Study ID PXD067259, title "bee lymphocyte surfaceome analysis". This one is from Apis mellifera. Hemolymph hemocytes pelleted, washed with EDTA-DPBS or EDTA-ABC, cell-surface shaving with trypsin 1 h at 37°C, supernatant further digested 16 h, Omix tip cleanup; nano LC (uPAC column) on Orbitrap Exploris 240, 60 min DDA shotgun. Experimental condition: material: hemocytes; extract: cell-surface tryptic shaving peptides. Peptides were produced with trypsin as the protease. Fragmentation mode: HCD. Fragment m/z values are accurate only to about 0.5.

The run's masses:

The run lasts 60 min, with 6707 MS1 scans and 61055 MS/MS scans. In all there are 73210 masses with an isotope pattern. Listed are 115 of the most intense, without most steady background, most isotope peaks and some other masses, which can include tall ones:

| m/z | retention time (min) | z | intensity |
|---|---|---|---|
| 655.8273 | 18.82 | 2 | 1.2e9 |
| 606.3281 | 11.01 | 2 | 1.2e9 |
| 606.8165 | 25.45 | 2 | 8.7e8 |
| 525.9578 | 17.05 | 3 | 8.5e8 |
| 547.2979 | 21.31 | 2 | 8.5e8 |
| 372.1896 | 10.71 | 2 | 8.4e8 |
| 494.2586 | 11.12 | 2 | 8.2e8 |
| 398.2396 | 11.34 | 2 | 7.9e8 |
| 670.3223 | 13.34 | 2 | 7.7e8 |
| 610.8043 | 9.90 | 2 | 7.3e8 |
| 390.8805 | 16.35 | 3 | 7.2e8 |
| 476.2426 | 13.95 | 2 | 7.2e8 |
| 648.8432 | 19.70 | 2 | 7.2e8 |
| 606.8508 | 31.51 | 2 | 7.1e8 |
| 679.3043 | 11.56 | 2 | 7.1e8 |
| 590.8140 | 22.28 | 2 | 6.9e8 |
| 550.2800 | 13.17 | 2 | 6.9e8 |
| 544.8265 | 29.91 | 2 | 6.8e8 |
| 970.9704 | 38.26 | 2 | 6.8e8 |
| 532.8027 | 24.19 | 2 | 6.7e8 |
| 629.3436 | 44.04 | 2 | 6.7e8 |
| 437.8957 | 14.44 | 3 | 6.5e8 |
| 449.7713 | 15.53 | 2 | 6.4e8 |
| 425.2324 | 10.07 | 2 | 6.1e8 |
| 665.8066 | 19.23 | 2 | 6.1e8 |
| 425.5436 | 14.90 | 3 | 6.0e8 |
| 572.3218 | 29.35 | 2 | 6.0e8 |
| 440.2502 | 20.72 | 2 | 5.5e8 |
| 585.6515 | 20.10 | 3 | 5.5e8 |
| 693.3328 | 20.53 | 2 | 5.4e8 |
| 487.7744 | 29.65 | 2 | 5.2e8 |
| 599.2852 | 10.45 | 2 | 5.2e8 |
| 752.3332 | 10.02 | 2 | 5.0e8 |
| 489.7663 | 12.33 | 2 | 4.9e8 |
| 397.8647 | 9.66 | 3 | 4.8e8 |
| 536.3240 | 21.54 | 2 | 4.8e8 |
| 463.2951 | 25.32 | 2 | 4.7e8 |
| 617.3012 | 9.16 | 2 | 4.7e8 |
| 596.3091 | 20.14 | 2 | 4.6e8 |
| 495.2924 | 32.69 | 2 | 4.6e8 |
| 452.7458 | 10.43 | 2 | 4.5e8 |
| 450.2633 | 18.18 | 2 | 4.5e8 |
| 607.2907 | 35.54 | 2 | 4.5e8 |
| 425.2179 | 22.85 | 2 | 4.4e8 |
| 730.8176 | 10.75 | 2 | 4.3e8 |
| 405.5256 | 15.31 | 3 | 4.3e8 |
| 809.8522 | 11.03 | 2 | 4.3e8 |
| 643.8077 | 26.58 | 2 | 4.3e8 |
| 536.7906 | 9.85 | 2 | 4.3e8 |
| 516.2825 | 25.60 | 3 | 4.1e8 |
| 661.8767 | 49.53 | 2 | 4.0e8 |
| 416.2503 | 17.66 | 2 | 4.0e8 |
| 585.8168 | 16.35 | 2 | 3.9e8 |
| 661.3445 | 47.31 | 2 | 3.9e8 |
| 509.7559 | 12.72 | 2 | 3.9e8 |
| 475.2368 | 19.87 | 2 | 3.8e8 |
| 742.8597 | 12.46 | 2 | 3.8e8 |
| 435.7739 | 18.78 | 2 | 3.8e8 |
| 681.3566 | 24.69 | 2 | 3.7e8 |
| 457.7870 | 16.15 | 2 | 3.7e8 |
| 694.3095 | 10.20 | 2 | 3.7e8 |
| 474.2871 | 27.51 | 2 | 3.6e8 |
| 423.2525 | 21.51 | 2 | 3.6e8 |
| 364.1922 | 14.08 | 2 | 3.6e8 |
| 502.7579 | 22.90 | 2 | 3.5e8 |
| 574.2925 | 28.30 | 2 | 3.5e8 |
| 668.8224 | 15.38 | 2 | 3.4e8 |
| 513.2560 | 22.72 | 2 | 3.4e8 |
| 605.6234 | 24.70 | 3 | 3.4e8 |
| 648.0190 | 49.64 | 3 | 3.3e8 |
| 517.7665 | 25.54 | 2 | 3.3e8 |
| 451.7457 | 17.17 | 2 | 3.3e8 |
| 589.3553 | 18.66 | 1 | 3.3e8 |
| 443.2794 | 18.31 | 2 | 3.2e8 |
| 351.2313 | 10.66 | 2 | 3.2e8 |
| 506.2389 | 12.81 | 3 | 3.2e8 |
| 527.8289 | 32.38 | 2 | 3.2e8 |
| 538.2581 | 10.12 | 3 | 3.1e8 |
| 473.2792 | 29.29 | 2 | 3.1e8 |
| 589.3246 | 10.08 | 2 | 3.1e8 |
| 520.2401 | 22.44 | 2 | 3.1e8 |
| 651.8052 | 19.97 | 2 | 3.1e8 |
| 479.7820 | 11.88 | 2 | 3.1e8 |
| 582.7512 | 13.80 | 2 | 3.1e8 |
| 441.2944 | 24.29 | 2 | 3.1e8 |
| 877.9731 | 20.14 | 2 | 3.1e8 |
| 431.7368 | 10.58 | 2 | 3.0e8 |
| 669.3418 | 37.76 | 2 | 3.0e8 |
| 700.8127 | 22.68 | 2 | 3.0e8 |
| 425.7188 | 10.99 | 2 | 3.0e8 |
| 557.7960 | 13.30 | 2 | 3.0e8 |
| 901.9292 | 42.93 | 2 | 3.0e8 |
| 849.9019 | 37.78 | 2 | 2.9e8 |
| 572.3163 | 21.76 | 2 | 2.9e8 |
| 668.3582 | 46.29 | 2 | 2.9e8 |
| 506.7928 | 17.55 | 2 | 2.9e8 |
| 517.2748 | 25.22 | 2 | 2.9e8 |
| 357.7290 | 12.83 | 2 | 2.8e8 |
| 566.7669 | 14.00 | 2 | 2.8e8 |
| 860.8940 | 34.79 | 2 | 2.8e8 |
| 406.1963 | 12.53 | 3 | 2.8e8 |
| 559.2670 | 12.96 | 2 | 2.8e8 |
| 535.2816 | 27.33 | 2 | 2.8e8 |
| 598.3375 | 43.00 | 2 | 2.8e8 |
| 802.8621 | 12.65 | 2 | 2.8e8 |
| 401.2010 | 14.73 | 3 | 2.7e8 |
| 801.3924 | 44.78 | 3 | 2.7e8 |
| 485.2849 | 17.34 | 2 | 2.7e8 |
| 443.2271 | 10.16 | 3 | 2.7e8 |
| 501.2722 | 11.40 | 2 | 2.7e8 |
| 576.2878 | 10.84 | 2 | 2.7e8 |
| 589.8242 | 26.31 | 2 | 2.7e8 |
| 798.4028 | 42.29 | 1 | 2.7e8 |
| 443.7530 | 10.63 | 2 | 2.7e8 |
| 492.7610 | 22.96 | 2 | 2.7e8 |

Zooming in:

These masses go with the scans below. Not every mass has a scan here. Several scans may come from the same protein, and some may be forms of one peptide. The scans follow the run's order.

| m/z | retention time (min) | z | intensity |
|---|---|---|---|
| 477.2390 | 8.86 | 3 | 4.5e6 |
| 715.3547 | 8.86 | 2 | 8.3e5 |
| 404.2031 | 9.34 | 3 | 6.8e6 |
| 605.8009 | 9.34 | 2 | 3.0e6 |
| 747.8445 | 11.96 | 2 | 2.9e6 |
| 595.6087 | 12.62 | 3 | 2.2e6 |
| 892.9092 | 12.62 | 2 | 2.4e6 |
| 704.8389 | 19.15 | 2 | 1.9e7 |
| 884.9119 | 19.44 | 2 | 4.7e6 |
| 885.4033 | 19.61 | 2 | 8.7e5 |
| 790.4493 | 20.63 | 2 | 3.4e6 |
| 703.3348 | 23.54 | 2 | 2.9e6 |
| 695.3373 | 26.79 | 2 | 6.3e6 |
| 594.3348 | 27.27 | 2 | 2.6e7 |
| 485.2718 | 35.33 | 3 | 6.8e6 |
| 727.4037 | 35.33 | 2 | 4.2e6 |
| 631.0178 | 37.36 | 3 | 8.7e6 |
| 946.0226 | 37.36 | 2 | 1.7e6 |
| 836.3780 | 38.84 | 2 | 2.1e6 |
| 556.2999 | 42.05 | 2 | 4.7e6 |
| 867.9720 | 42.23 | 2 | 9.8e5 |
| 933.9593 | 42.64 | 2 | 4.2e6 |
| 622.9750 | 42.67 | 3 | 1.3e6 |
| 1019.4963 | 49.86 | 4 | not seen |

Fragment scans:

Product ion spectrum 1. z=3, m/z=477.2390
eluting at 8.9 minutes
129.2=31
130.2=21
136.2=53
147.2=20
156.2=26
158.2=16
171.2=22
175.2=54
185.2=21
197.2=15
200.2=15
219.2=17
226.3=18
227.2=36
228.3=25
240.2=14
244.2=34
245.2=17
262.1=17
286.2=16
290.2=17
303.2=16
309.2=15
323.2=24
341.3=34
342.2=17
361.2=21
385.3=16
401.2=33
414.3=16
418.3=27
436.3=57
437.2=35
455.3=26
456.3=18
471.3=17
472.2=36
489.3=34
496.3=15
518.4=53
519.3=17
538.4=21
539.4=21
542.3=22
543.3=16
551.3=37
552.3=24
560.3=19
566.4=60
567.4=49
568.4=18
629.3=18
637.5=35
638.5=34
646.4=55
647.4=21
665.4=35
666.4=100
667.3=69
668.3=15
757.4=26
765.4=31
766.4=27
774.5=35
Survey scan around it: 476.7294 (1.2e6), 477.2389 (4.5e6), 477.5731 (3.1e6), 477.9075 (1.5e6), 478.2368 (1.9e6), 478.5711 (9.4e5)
Ranked matches:
  SRPPQVVDDSSSR, 99%
Fragment assignments: 175.2 = y1 | 262.1 = y2 | 436.3 = y4 | 551.3 = y5 | 666.4 = y6 | 765.4 = y7 | 244.2 = b2 | 341.3 = b3 | 171.2 = b3++ | 566.4 = b5 | 665.4 = b6 | 158.2 = y1-NH3 | 418.3 = y4-H2O | 227.2 = b2-NH3 | 323.2 = b3-H2O | 538.4 = a5

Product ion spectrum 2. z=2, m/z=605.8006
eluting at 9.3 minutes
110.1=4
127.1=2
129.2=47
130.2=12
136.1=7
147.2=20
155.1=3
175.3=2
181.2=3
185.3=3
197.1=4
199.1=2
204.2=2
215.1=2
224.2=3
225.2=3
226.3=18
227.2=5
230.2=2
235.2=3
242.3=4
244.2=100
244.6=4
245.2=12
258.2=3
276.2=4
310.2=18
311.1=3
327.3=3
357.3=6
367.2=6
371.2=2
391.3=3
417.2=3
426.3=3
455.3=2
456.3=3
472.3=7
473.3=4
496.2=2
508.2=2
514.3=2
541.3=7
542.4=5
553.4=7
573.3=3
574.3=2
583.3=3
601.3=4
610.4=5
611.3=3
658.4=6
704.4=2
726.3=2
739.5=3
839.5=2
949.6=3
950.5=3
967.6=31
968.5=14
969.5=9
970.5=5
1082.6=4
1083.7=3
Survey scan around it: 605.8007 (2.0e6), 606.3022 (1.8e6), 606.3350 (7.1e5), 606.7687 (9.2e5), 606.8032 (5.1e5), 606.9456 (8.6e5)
Ranked matches:
  KLDDEGPPDPK, 99%
Fragment assignments: 147.2 = y1 | 244.2 = y2 | 456.3 = y4 | 553.4 = y5 | 610.4 = y6 | 739.5 = y7 | 969.5 = y9 | 1082.6 = y10 | 242.3 = b2 | 357.3 = b3 | 472.3 = b4 | 601.3 = b5 | 658.4 = b6 | 967.6 = b9 | 129.2 = y1-H2O | 226.3 = y2-H2O | 224.2 = b2-H2O | 225.2 = b2-NH3 | 455.3 = b4-NH3 | 583.3 = b5-H2O | 949.6 = b9-H2O | 573.3 = a5 | 968.5 = b9 13C | 970.5 = y9 13C | 1083.7 = y10 13C

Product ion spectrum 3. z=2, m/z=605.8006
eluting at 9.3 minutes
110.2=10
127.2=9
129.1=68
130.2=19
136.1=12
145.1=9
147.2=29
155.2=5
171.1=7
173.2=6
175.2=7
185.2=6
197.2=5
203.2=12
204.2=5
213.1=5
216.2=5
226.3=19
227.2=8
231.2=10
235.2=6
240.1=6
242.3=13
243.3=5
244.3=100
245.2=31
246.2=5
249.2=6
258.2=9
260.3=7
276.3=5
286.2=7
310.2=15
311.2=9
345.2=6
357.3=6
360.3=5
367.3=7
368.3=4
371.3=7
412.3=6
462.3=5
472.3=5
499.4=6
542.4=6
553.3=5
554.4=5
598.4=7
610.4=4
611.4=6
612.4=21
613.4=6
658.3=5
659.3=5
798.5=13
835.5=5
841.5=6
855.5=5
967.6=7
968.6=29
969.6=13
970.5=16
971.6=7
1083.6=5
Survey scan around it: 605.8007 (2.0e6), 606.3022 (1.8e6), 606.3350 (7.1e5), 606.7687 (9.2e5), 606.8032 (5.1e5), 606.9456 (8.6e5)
The same precursor as scan 2 and at about the same time. Shared peaks include that scan's b3, b4, b6, b9, y1, y2, y5 and y6.
Ranked matches:
  KLDDEGPPDPK, 99%
Fragment assignments: 147.2 = y1 | 244.3 = y2 | 553.3 = y5 | 610.4 = y6 | 242.3 = b2 | 357.3 = b3 | 472.3 = b4 | 658.3 = b6 | 967.6 = b9 | 129.1 = y1-H2O | 226.3 = y2-H2O | 835.5 = b8-NH3

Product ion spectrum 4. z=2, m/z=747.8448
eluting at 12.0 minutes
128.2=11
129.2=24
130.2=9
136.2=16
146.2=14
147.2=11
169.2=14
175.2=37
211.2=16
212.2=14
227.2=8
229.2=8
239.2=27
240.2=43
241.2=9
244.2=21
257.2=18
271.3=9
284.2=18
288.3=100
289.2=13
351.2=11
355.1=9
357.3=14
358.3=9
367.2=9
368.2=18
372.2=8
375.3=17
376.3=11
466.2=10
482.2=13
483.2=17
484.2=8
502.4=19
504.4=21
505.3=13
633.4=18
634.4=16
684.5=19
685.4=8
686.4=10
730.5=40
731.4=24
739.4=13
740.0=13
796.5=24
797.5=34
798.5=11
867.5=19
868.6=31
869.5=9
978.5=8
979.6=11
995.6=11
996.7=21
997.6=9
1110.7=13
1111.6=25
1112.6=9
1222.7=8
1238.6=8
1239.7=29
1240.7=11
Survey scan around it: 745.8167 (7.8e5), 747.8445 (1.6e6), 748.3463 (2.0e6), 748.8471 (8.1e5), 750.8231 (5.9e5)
Ranked matches:
  QQQDQAYEESLR, 99%
Fragment assignments: 175.2 = y1 | 288.3 = y2 | 375.3 = y3 | 504.4 = y4 | 633.4 = y5 | 796.5 = y6 | 867.5 = y7 | 995.6 = y8 | 1110.7 = y9 | 1238.6 = y10 | 257.2 = b2 | 271.3 = y2-NH3 | 978.5 = y8-NH3 | 239.2 = b2-H2O | 240.2 = b2-NH3 | 367.2 = b3-H2O | 368.2 = b3-NH3 | 482.2 = b4-H2O | 483.2 = b4-NH3 | 229.2 = a2 | 357.3 = a3 or y3-H2O | 136.2 = imm(Y)

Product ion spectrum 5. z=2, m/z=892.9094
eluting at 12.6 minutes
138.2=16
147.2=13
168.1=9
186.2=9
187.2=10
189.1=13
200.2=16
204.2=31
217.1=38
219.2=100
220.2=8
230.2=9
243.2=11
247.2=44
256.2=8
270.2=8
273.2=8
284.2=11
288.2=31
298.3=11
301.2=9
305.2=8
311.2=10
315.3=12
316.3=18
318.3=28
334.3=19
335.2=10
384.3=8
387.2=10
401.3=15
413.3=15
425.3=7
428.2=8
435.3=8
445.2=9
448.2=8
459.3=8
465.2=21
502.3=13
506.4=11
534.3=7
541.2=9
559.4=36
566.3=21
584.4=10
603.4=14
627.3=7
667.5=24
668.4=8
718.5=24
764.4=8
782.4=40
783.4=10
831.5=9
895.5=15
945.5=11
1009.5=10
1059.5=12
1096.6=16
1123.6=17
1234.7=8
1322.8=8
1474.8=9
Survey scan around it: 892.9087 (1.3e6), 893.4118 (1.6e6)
Ranked matches:
  FVSEAQNNIDTTM[Oxidation]NGK, 99%
Fragment assignments: 147.2 = y1 | 204.2 = y2 | 318.3 = y3 | 465.2 = y4 | 566.3 = y5 | 667.5 = y6 | 782.4 = y7 | 895.5 = y8 | 1009.5 = y9 | 1123.6 = y10 | 1322.8 = y12 | 247.2 = b2 | 334.3 = b3 | 534.3 = b5 | 186.2 = y2-H2O | 187.2 = y2-NH3 | 301.2 = y3-NH3 | 764.4 = y7-H2O | 230.2 = b2-NH3 | 316.3 = b3-H2O | 219.2 = a2 | 435.3 = a4 | 506.4 = a5 | 448.2 = y4-NH3 or y8++ | 668.4 = y6 13C | 783.4 = y7 13C

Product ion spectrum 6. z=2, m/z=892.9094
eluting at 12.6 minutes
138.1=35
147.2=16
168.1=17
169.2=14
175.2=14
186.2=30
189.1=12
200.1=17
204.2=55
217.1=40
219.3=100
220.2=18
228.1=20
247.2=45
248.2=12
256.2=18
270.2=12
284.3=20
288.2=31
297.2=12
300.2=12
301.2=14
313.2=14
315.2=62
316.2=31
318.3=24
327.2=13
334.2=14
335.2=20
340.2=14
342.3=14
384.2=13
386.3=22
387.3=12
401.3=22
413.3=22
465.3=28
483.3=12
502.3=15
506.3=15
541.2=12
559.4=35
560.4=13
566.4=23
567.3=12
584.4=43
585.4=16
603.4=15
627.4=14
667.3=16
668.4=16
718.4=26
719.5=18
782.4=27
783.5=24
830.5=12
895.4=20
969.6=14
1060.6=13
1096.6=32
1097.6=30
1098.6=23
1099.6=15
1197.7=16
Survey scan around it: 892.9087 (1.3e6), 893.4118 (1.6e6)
Same precursor as scan 5 and at about the same time. The peaks in common include that scan's y1, y2, y3, y4, y5, y6, y7 and y8.
Ranked matches:
  FVSEAQNNIDTTM[Oxidation]NGK, 99%
Fragment assignments: 147.2 = y1 | 204.2 = y2 | 318.3 = y3 | 465.3 = y4 | 566.4 = y5 | 667.3 = y6 | 782.4 = y7 | 895.4 = y8 | 247.2 = b2 | 334.2 = b3 | 186.2 = y2-H2O | 300.2 = y3-H2O | 301.2 = y3-NH3 | 219.3 = a2 | 506.3 = a5

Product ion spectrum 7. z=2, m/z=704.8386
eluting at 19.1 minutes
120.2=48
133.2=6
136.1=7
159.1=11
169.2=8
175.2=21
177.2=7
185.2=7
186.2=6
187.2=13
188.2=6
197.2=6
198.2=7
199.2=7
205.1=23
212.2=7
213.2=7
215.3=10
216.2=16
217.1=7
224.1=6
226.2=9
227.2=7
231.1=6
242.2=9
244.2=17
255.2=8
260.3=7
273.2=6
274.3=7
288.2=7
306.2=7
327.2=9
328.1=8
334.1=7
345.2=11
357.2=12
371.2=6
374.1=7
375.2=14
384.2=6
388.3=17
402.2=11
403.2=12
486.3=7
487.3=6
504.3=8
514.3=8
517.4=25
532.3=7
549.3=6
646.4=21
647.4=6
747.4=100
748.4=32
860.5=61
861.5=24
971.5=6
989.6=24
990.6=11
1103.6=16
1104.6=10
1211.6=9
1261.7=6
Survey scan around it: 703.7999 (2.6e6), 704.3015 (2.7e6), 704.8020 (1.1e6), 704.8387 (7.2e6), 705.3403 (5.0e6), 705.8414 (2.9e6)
Ranked matches:
  FGTNEITEENVR, 99%
Fragment assignments: 175.2 = y1 | 274.3 = y2 | 388.3 = y3 | 517.4 = y4 | 646.4 = y5 | 747.4 = y6 | 860.5 = y7 | 989.6 = y8 | 1103.6 = y9 | 1261.7 = y11 | 205.1 = b2 | 306.2 = b3 | 549.3 = b5 | 371.2 = y3-NH3 | 971.5 = y8-H2O | 486.3 = y8-H2O++ | 187.2 = b2-H2O | 288.2 = b3-H2O | 402.2 = b4-H2O | 403.2 = b4-NH3 | 532.3 = b5-NH3 | 177.2 = a2 | 647.4 = y5 13C | 748.4 = y6 13C | 861.5 = y7 13C | 990.6 = y8 13C | 1104.6 = y9 13C

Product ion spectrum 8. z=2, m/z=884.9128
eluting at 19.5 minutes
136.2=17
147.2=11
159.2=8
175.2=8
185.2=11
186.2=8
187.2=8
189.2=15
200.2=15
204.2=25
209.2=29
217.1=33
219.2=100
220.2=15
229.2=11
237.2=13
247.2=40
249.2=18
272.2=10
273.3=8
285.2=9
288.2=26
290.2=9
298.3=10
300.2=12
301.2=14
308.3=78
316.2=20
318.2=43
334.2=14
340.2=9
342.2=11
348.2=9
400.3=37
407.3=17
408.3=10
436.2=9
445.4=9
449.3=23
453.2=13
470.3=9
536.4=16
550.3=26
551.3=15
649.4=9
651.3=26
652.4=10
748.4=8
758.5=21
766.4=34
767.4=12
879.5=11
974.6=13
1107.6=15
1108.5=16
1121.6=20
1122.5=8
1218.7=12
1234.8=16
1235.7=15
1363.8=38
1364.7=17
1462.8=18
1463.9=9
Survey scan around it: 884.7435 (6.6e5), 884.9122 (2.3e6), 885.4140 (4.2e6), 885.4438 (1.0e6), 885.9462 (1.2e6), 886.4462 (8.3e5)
Relative to scan 5, this peptide measures about 15.99 Da lighter. Recurring here: that scan's b2, b3, y1, y2 and y3. Shifted by that mass: scan 5's y4 to 449.3, y5 to 550.3, y6 to 651.3, y7 to 766.4, y8 to 879.5.
Ranked matches:
  FVSEAQNNIDTTMNGK, 99%
Fragment assignments: 147.2 = y1 | 204.2 = y2 | 318.2 = y3 | 449.3 = y4 | 550.3 = y5 | 651.3 = y6 | 766.4 = y7 | 879.5 = y8 | 1107.6 = y10 | 247.2 = b2 | 334.2 = b3 | 300.2 = y3-H2O | 301.2 = y3-NH3 | 229.2 = b2-H2O | 316.2 = b3-H2O | 758.5 = b7-H2O | 219.2 = a2 | 748.4 = a7 or y7-H2O | 652.4 = y6 13C | 767.4 = y7 13C

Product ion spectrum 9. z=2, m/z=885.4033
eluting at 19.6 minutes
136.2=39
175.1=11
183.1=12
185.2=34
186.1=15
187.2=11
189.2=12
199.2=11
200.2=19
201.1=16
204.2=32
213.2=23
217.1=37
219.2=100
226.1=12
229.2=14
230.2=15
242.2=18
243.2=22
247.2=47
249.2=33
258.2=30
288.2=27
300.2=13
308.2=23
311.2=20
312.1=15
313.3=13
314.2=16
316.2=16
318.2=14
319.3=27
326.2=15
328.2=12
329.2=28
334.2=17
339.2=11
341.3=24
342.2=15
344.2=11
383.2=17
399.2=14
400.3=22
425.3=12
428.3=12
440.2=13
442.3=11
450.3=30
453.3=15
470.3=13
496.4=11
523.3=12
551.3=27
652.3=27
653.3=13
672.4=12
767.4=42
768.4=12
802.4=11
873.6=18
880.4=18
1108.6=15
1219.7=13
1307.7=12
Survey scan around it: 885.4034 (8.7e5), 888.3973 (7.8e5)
Relative to scan 8, the neutral mass is about 0.98 Da heavier. The peaks in common include scan 8's b2, b3 and y2.
Ranked matches:
  FVSEAQNNIDTTMN[Deamidated]GK, 95%
Fragment assignments: 204.2 = y2 | 319.3 = y3 | 450.3 = y4 | 551.3 = y5 | 652.3 = y6 | 767.4 = y7 | 880.4 = y8 | 1108.6 = y10 | 1307.7 = y12 | 247.2 = b2 | 334.2 = b3 | 1219.7 = b11 | 229.2 = b2-H2O | 316.2 = b3-H2O | 219.2 = a2 | 653.3 = y6 13C | 768.4 = y7 13C

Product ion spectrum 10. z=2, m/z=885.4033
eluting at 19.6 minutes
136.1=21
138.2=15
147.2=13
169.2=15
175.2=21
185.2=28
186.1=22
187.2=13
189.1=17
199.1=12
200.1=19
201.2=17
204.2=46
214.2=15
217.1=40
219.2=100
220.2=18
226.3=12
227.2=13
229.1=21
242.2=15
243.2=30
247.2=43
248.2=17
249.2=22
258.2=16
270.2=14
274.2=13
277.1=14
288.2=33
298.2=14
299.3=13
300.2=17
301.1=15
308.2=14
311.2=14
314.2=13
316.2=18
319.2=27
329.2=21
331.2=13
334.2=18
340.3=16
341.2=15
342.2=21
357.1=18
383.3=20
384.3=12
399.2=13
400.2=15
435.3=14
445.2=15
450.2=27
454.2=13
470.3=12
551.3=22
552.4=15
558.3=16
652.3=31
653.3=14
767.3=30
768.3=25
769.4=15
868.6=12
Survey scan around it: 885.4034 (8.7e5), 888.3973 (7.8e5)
The same precursor as scan 9 and at about the same time. Recurring here: that scan's b2, b3, y2, y3, y4, y5, y6 and y7.
Ranked matches:
  FVSEAQNNIDTTMN[Deamidated]GK, 99%
Fragment assignments: 147.2 = y1 | 204.2 = y2 | 319.2 = y3 | 450.2 = y4 | 551.3 = y5 | 652.3 = y6 | 767.3 = y7 | 247.2 = b2 | 334.2 = b3 | 229.1 = b2-H2O | 316.2 = b3-H2O | 445.2 = b4-H2O | 219.2 = a2 | 435.3 = a4 | 653.3 = y6 13C

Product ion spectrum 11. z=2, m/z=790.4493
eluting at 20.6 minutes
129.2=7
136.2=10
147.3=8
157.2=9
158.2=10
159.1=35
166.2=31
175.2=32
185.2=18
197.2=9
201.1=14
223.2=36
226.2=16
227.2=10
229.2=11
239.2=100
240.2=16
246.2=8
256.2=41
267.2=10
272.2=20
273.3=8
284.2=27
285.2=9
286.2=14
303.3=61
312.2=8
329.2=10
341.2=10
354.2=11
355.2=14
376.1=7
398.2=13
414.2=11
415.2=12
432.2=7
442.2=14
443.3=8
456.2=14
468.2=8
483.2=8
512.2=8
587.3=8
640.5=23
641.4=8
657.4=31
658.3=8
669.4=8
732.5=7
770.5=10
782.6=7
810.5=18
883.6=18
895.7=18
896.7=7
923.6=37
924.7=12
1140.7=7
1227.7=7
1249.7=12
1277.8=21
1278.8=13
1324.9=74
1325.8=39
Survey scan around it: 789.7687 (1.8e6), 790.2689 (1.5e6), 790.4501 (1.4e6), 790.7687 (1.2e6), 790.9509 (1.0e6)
Ranked matches:
  VRPSSGILLPQEQR, 99%
Fragment assignments: 175.2 = y1 | 303.3 = y2 | 432.2 = y3 | 657.4 = y5 | 770.5 = y6 | 883.6 = y7 | 1140.7 = y10 | 1227.7 = y11 | 1324.9 = y12 | 256.2 = b2 | 810.5 = b8 | 923.6 = b9 | 1277.8 = b12 | 157.2 = y1-H2O | 158.2 = y1-NH3 | 286.2 = y2-NH3 | 414.2 = y3-H2O | 415.2 = y3-NH3 | 640.5 = y5-NH3 | 239.2 = b2-NH3 | 669.4 = a7 | 782.6 = a8 | 641.4 = y5-NH3 13C | 658.3 = y5 13C | 924.7 = b9 13C | 1278.8 = b12 13C | 1325.8 = y12 13C

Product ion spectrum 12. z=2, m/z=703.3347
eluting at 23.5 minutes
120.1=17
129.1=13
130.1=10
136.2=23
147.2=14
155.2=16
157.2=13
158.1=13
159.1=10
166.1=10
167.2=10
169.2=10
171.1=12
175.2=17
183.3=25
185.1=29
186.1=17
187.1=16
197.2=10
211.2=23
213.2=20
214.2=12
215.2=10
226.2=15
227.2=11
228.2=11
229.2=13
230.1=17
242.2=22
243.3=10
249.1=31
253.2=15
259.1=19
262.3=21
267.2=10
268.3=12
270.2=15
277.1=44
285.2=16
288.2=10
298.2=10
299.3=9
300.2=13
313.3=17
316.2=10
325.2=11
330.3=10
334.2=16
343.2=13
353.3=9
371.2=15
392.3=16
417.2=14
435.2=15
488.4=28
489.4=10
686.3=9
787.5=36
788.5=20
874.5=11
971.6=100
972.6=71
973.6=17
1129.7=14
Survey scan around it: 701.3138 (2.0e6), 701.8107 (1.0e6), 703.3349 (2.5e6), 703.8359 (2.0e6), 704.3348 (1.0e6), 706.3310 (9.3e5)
Ranked matches:
  M[Oxidation]EGTPSPSDLISR, 99%
Fragment assignments: 175.2 = y1 | 262.3 = y2 | 488.4 = y4 | 787.5 = y7 | 874.5 = y8 | 971.6 = y9 | 1129.7 = y11 | 277.1 = b2 | 334.2 = b3 | 435.2 = b4 | 157.2 = y1-H2O | 259.1 = b2-H2O | 316.2 = b3-H2O | 417.2 = b4-H2O | 120.1 = a1 | 249.1 = a2 | 489.4 = y4 13C | 788.5 = y7 13C | 972.6 = y9 13C

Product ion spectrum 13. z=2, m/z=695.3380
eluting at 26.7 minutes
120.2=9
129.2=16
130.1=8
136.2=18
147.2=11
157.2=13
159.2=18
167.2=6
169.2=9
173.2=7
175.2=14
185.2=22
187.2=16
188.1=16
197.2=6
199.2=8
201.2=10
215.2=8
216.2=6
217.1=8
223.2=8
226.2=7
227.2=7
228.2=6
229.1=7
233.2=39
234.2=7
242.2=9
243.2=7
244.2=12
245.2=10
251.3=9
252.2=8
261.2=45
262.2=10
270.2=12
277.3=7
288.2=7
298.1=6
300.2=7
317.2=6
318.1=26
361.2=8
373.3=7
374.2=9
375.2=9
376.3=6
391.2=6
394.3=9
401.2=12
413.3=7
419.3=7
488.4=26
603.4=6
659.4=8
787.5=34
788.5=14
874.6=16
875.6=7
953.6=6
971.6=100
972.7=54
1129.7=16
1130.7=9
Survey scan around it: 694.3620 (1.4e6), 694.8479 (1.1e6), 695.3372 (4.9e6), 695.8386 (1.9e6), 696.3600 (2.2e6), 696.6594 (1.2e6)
Compared with scan 12, this peptide measures about 15.99 Da lighter. Shared peaks include that scan's y1, y4, y7, y8, y9 and y11. Moved by the same mass: that scan's b2 to 261.2, b3 to 318.1, b4 to 419.3.
Ranked matches:
  MEGTPSPSDLISR, 99%
Fragment assignments: 175.2 = y1 | 488.4 = y4 | 787.5 = y7 | 394.3 = y7++ | 874.6 = y8 | 971.6 = y9 | 1129.7 = y11 | 261.2 = b2 | 318.1 = b3 | 419.3 = b4 | 157.2 = y1-H2O | 244.2 = y2-H2O | 953.6 = y9-H2O | 300.2 = b3-H2O | 401.2 = b4-H2O | 233.2 = a2 | 391.2 = a4 | 788.5 = y7 13C | 875.6 = y8 13C | 972.7 = y9 13C | 1130.7 = y11 13C

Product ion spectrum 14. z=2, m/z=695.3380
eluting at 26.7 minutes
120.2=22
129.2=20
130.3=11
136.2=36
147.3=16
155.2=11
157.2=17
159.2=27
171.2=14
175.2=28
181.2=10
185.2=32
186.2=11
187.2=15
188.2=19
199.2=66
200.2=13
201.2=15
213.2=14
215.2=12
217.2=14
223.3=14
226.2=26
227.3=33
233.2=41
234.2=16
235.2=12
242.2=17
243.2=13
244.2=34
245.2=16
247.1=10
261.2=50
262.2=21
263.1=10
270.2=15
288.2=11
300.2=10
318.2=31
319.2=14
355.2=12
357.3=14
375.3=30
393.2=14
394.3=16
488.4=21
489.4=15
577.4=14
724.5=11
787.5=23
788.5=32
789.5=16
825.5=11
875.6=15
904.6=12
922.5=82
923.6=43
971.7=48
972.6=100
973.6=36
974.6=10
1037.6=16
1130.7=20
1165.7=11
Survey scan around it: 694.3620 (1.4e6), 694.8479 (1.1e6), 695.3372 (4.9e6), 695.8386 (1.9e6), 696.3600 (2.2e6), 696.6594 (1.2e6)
The same precursor as scan 13 and at about the same time. The peaks in common include that scan's b2, b3, y1, y4, y7, y7++ and y9.
Ranked matches:
  MEGTPSPSDLISR, 99%
Fragment assignments: 175.2 = y1 | 375.3 = y3 | 488.4 = y4 | 787.5 = y7 | 394.3 = y7++ | 971.7 = y9 | 261.2 = b2 | 318.2 = b3 | 157.2 = y1-H2O | 244.2 = y2-H2O | 300.2 = b3-H2O | 233.2 = a2

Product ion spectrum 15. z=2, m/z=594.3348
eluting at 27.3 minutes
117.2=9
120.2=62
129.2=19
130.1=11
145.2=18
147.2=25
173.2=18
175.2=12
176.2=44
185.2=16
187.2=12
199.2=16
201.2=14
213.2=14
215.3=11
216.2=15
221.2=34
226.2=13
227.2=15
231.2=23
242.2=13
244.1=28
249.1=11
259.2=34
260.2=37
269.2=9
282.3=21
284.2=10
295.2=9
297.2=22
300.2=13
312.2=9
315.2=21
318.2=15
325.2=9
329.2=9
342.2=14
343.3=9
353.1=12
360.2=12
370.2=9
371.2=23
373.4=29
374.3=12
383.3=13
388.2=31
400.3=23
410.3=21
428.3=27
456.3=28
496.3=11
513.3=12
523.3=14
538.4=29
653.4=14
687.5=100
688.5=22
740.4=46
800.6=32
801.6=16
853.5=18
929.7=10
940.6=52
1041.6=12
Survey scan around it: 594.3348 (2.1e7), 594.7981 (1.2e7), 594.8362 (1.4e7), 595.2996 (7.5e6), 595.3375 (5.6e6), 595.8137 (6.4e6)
Ranked matches:
  SGNEIGGSILLK, 99%
Fragment assignments: 147.2 = y1 | 260.2 = y2 | 373.4 = y3 | 687.5 = y7 | 800.6 = y8 | 929.7 = y9 | 145.2 = b2 | 259.2 = b3 | 388.2 = b4 | 1041.6 = b11 | 129.2 = y1-H2O | 242.2 = b3-NH3 | 370.2 = b4-H2O | 371.2 = b4-NH3 | 117.2 = a2 | 231.2 = a3 | 360.2 = a4 | 688.5 = y7 13C | 801.6 = y8 13C

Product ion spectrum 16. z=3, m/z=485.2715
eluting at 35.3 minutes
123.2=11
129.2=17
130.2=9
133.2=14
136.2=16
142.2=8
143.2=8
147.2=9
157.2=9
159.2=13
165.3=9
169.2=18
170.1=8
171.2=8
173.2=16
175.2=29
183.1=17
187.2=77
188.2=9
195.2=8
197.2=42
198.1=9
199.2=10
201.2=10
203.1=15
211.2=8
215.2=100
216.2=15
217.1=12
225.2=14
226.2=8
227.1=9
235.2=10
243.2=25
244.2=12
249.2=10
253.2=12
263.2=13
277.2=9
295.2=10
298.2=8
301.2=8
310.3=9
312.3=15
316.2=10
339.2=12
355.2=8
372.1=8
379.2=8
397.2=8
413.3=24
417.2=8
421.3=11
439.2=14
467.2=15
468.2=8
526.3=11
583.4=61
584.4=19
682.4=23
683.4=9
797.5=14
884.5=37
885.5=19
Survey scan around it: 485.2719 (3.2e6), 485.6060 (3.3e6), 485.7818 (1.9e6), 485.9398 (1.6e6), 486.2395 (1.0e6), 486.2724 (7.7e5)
Ranked matches:
  EILTLSDVGLTHR, 99%
Fragment assignments: 175.2 = y1 | 312.3 = y2 | 413.3 = y3 | 526.3 = y4 | 583.4 = y5 | 682.4 = y6 | 797.5 = y7 | 884.5 = y8 | 243.2 = b2 | 295.2 = y2-NH3 | 215.2 = a2 | 584.4 = y5 13C | 683.4 = y6 13C | 885.5 = y8 13C

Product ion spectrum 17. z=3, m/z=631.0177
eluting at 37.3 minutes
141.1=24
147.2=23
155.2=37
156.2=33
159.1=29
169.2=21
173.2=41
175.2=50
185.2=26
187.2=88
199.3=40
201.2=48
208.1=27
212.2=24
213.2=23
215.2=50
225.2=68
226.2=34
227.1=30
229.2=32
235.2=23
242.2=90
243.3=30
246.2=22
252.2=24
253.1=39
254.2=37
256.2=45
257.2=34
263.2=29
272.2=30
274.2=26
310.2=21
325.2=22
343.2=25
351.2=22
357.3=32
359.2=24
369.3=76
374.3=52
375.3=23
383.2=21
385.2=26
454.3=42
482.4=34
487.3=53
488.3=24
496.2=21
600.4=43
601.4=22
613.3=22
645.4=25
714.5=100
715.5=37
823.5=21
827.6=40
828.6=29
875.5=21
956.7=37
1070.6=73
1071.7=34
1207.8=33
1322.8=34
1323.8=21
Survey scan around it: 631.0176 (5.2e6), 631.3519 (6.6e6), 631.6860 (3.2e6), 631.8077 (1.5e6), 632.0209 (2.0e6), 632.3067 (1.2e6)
Ranked matches:
  LQTIIDHNEINLIQAR, 99%
Fragment assignments: 175.2 = y1 | 246.2 = y2 | 374.3 = y3 | 487.3 = y4 | 600.4 = y5 | 714.5 = y6 | 827.6 = y7 | 956.7 = y8 | 1070.6 = y9 | 1207.8 = y10 | 1322.8 = y11 | 242.2 = b2 | 343.2 = b3 | 823.5 = b14++ | 225.2 = b2-NH3 | 325.2 = b3-H2O | 488.3 = y4 13C | 601.4 = y5 13C | 715.5 = y6 13C | 1071.7 = y9 13C | 1323.8 = y11 13C

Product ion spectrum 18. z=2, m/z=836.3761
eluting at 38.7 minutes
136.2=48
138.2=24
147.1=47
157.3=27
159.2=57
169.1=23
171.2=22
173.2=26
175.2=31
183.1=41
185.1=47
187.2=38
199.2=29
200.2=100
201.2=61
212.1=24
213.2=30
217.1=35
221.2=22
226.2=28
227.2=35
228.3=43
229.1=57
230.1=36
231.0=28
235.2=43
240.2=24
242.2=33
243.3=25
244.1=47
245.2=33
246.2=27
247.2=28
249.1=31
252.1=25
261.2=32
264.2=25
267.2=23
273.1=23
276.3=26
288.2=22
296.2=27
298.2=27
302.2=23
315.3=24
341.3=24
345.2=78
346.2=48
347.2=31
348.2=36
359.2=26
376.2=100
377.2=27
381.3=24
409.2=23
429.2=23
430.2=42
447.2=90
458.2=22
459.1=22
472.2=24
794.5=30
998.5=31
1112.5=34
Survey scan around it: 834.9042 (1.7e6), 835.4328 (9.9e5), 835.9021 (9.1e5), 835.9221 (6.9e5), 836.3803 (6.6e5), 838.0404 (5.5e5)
Ranked matches:
  [Acetyl]-ADFALNGFSSDQTEK, 90%
Fragment assignments: 147.1 = y1 | 276.3 = y2 | 377.2 = y3 | 794.5 = y7 | 998.5 = y9 | 1112.5 = y10 | 229.1 = b2 | 376.2 = b3 | 447.2 = b4 | 359.2 = y3-H2O | 212.1 = b2-NH3 | 429.2 = b4-H2O | 348.2 = a3

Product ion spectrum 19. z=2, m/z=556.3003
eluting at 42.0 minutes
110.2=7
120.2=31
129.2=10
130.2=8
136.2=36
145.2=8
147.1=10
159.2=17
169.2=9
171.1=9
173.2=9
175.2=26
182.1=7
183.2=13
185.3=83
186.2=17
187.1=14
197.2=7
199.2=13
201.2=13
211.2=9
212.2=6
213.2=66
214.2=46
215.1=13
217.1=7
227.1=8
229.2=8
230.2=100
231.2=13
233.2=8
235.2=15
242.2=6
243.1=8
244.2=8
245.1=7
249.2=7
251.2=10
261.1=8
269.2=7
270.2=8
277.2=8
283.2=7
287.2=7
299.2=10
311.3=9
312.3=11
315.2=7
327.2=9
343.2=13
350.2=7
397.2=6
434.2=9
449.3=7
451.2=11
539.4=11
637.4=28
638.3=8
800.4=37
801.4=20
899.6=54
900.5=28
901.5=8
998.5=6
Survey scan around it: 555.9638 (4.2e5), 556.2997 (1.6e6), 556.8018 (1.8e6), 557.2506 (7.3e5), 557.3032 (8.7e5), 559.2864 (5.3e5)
Ranked matches:
  LVVYWFER, 99%
Fragment assignments: 175.2 = y1 | 451.2 = y3 | 637.4 = y4 | 800.4 = y5 | 899.6 = y6 | 998.5 = y7 | 213.2 = b2 | 312.3 = b3 | 287.2 = y2-NH3 | 434.2 = y3-NH3 | 185.3 = a2 | 120.2 = imm(F) | 136.2 = imm(Y) | 159.2 = imm(W) | 638.3 = y4 13C | 801.4 = y5 13C | 900.5 = y6 13C

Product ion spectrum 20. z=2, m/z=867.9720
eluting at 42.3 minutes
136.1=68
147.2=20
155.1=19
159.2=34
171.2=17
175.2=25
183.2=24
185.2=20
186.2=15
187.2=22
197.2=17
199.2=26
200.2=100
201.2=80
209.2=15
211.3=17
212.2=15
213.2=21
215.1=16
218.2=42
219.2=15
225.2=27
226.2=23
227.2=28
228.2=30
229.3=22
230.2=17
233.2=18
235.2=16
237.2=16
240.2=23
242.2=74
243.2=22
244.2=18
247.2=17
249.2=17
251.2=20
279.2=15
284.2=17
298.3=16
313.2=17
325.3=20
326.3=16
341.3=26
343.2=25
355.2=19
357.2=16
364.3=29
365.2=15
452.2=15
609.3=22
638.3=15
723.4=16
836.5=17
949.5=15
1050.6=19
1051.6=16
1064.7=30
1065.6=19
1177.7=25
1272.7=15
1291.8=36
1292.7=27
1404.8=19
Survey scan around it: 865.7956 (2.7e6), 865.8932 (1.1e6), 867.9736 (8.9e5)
Against scan 17, the neutral mass is about 156.10 Da lighter. Recurring here: scan 17's b2 and b3. Moved by the same mass: that scan's y3 to 218.2 (y2 here), y10 to 1051.6 (y9 here).
Ranked matches:
  LQTIIDHNEINLIQA, 99%
Fragment assignments: 218.2 = y2 | 1051.6 = y9 | 242.2 = b2 | 343.2 = b3 | 1064.7 = b9 | 1177.7 = b10 | 1291.8 = b11 | 1404.8 = b12 | 200.2 = y2-H2O | 313.2 = y3-H2O | 225.2 = b2-NH3 | 325.3 = b3-H2O | 1065.6 = b9 13C | 1292.7 = b11 13C

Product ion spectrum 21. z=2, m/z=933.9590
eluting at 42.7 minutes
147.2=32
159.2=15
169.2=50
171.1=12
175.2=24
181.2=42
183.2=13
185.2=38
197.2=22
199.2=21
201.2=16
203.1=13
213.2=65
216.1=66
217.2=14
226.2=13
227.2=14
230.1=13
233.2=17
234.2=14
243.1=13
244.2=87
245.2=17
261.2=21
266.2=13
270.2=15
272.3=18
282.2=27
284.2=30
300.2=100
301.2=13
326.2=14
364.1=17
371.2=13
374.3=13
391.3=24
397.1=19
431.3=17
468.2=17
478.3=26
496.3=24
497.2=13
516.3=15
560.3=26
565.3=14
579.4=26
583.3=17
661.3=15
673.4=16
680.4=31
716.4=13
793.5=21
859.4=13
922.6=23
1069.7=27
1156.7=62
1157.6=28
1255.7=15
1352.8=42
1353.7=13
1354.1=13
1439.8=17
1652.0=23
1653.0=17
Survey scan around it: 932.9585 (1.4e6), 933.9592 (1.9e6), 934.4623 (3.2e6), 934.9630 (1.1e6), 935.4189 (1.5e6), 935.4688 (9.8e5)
Ranked matches:
  SQPDSPVSFEITTSFPK, 99%
Fragment assignments: 147.2 = y1 | 244.2 = y2 | 391.3 = y3 | 478.3 = y4 | 579.4 = y5 | 680.4 = y6 | 793.5 = y7 | 922.6 = y8 | 1069.7 = y9 | 1156.7 = y10 | 1255.7 = y11 | 1352.8 = y12 | 1439.8 = y13 | 1652.0 = y15 | 216.1 = b2 | 226.2 = y2-H2O | 227.2 = y2-NH3 | 374.3 = y3-NH3 | 199.2 = b2-NH3 | 1157.6 = y10 13C | 1353.7 = y12 13C | 1653.0 = y15 13C

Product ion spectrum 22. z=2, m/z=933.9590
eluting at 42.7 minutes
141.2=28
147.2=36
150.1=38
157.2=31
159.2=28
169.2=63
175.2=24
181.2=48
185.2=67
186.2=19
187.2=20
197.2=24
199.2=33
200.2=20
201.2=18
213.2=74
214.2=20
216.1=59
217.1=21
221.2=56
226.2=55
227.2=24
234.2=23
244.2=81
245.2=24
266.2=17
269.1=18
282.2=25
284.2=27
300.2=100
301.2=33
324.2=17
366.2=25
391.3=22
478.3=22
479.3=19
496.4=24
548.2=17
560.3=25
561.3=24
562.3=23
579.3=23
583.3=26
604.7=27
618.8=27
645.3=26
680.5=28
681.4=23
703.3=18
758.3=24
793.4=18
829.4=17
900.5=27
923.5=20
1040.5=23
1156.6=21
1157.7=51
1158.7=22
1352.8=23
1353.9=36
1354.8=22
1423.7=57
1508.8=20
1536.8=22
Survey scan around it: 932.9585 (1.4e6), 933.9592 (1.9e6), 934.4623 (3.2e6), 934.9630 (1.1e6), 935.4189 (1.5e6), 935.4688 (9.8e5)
The same precursor as scan 21 and at about the same time. Recurring here: that scan's y2, y3, y4, y5, y6, y7, y10 and y12.
Ranked matches:
  SQPDSPVSFEITTSFPK, 99%
Fragment assignments: 147.2 = y1 | 244.2 = y2 | 391.3 = y3 | 478.3 = y4 | 579.3 = y5 | 680.5 = y6 | 793.4 = y7 | 1156.6 = y10 | 1352.8 = y12 | 216.1 = b2 | 226.2 = y2-H2O | 1536.8 = y14-H2O | 199.2 = b2-NH3

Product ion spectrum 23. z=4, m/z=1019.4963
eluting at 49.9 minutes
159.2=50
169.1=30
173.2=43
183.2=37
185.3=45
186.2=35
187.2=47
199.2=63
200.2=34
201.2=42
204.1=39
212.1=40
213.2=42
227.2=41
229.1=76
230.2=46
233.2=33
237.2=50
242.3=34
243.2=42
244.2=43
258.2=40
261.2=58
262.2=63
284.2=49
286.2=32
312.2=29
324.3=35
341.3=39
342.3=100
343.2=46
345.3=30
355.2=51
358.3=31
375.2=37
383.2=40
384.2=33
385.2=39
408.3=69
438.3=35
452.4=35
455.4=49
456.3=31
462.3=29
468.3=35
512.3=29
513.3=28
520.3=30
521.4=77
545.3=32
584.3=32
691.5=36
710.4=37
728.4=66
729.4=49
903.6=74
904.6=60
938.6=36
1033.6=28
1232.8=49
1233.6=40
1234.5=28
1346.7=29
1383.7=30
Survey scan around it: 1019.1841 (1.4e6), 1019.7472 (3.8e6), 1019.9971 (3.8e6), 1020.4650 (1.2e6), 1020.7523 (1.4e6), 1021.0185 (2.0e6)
Ranked matches:
  VHFAEGSPLTEQSPGGFGEQSTEDQLLSIEPDAVIFNK via the M+1 peak, 90%
Fragment assignments: 261.2 = y2 | 408.3 = y3 | 521.4 = y4 | 691.5 = y6 | 903.6 = y8 | 1232.8 = y11 | 237.2 = b2 | 455.4 = b4 | 584.3 = b5 | 728.4 = b7 | 938.6 = b9 | 520.3 = b10++ | 1383.7 = b13 | 243.2 = y2-H2O | 312.2 = b6-H2O++ | 710.4 = b7-H2O | 1233.6 = y11 13C

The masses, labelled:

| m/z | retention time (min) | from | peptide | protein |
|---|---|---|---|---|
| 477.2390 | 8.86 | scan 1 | SRPPQVVDDSSSR | FAS-associated factor 2 (A0A7M7GTX4) |
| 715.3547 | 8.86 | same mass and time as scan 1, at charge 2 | SRPPQVVDDSSSR | FAS-associated factor 2 (A0A7M7GTX4) |
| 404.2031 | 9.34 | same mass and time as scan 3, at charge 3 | KLDDEGPPDPK | Motile sperm domain-containing protein 2 (A0A7M7TEZ2) |
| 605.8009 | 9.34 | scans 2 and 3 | KLDDEGPPDPK | Motile sperm domain-containing protein 2 (A0A7M7TEZ2) |
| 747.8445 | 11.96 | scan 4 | QQQDQAYEESLR | FAS-associated factor 2 (A0A7M7GTX4) |
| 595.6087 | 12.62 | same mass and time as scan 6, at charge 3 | FVSEAQNNIDTTM[Oxidation]NGK | Motile sperm domain-containing protein 2 (A0A7M7TEZ2) |
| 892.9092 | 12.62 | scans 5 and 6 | FVSEAQNNIDTTM[Oxidation]NGK | Motile sperm domain-containing protein 2 (A0A7M7TEZ2) |
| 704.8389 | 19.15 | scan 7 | FGTNEITEENVR | Motile sperm domain-containing protein 2 (A0A7M7TEZ2) |
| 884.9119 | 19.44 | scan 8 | FVSEAQNNIDTTMNGK | Motile sperm domain-containing protein 2 (A0A7M7TEZ2) |
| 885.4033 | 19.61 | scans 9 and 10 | FVSEAQNNIDTTMN[Deamidated]GK | Motile sperm domain-containing protein 2 (A0A7M7TEZ2) |
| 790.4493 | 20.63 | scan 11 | VRPSSGILLPQEQR | Motile sperm domain-containing protein 2 (A0A7M7TEZ2) |
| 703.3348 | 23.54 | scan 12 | M[Oxidation]EGTPSPSDLISR | FAS-associated factor 2 (A0A7M7GTX4) |
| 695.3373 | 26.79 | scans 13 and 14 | MEGTPSPSDLISR | FAS-associated factor 2 (A0A7M7GTX4) |
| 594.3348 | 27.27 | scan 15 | SGNEIGGSILLK | Motile sperm domain-containing protein 2 (A0A7M7TEZ2) |
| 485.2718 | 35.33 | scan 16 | EILTLSDVGLTHR | FAS-associated factor 2 (A0A7M7GTX4) |
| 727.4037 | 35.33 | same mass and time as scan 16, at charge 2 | EILTLSDVGLTHR | FAS-associated factor 2 (A0A7M7GTX4) |
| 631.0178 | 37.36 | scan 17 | LQTIIDHNEINLIQAR | FAS-associated factor 2 (A0A7M7GTX4) |
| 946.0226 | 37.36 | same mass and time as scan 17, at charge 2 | LQTIIDHNEINLIQAR | FAS-associated factor 2 (A0A7M7GTX4) |
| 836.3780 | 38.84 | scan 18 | [Acetyl]-ADFALNGFSSDQTEK | FAS-associated factor 2 (A0A7M7GTX4) |
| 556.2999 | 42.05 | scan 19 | LVVYWFER | Motile sperm domain-containing protein 2 (A0A7M7TEZ2) |
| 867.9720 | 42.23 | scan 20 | LQTIIDHNEINLIQA | FAS-associated factor 2 (A0A7M7GTX4) |
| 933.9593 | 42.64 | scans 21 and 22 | SQPDSPVSFEITTSFPK | FAS-associated factor 2 (A0A7M7GTX4) |
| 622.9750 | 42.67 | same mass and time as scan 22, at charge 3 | SQPDSPVSFEITTSFPK | FAS-associated factor 2 (A0A7M7GTX4) |
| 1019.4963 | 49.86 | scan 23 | VHFAEGSPLTEQSPGGFGEQSTEDQLLSIEPDAVIFNK via the M+1 peak | Motile sperm domain-containing protein 2 (A0A7M7TEZ2) |

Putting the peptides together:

- Scans 1, 4, 12, 13, 14, 16, 17, 18, 20, 21 and 22: 8 peptides of FAS-associated factor 2 (LOC412414, A0A7M7GTX4). These scans cover residues 2-16, 67-79, 245-273, 287-298, 388-404 and 412-424 of its 434 residues.
- Scans 2, 3, 5, 6, 7, 8, 9, 10, 11, 15, 19 and 23: 7 peptides of Motile sperm domain-containing protein 2 (409739, A0A7M7TEZ2). These scans cover residues 18-28, 72-83, 125-132, 238-253, 259-308 and 330-343 of its 493 residues.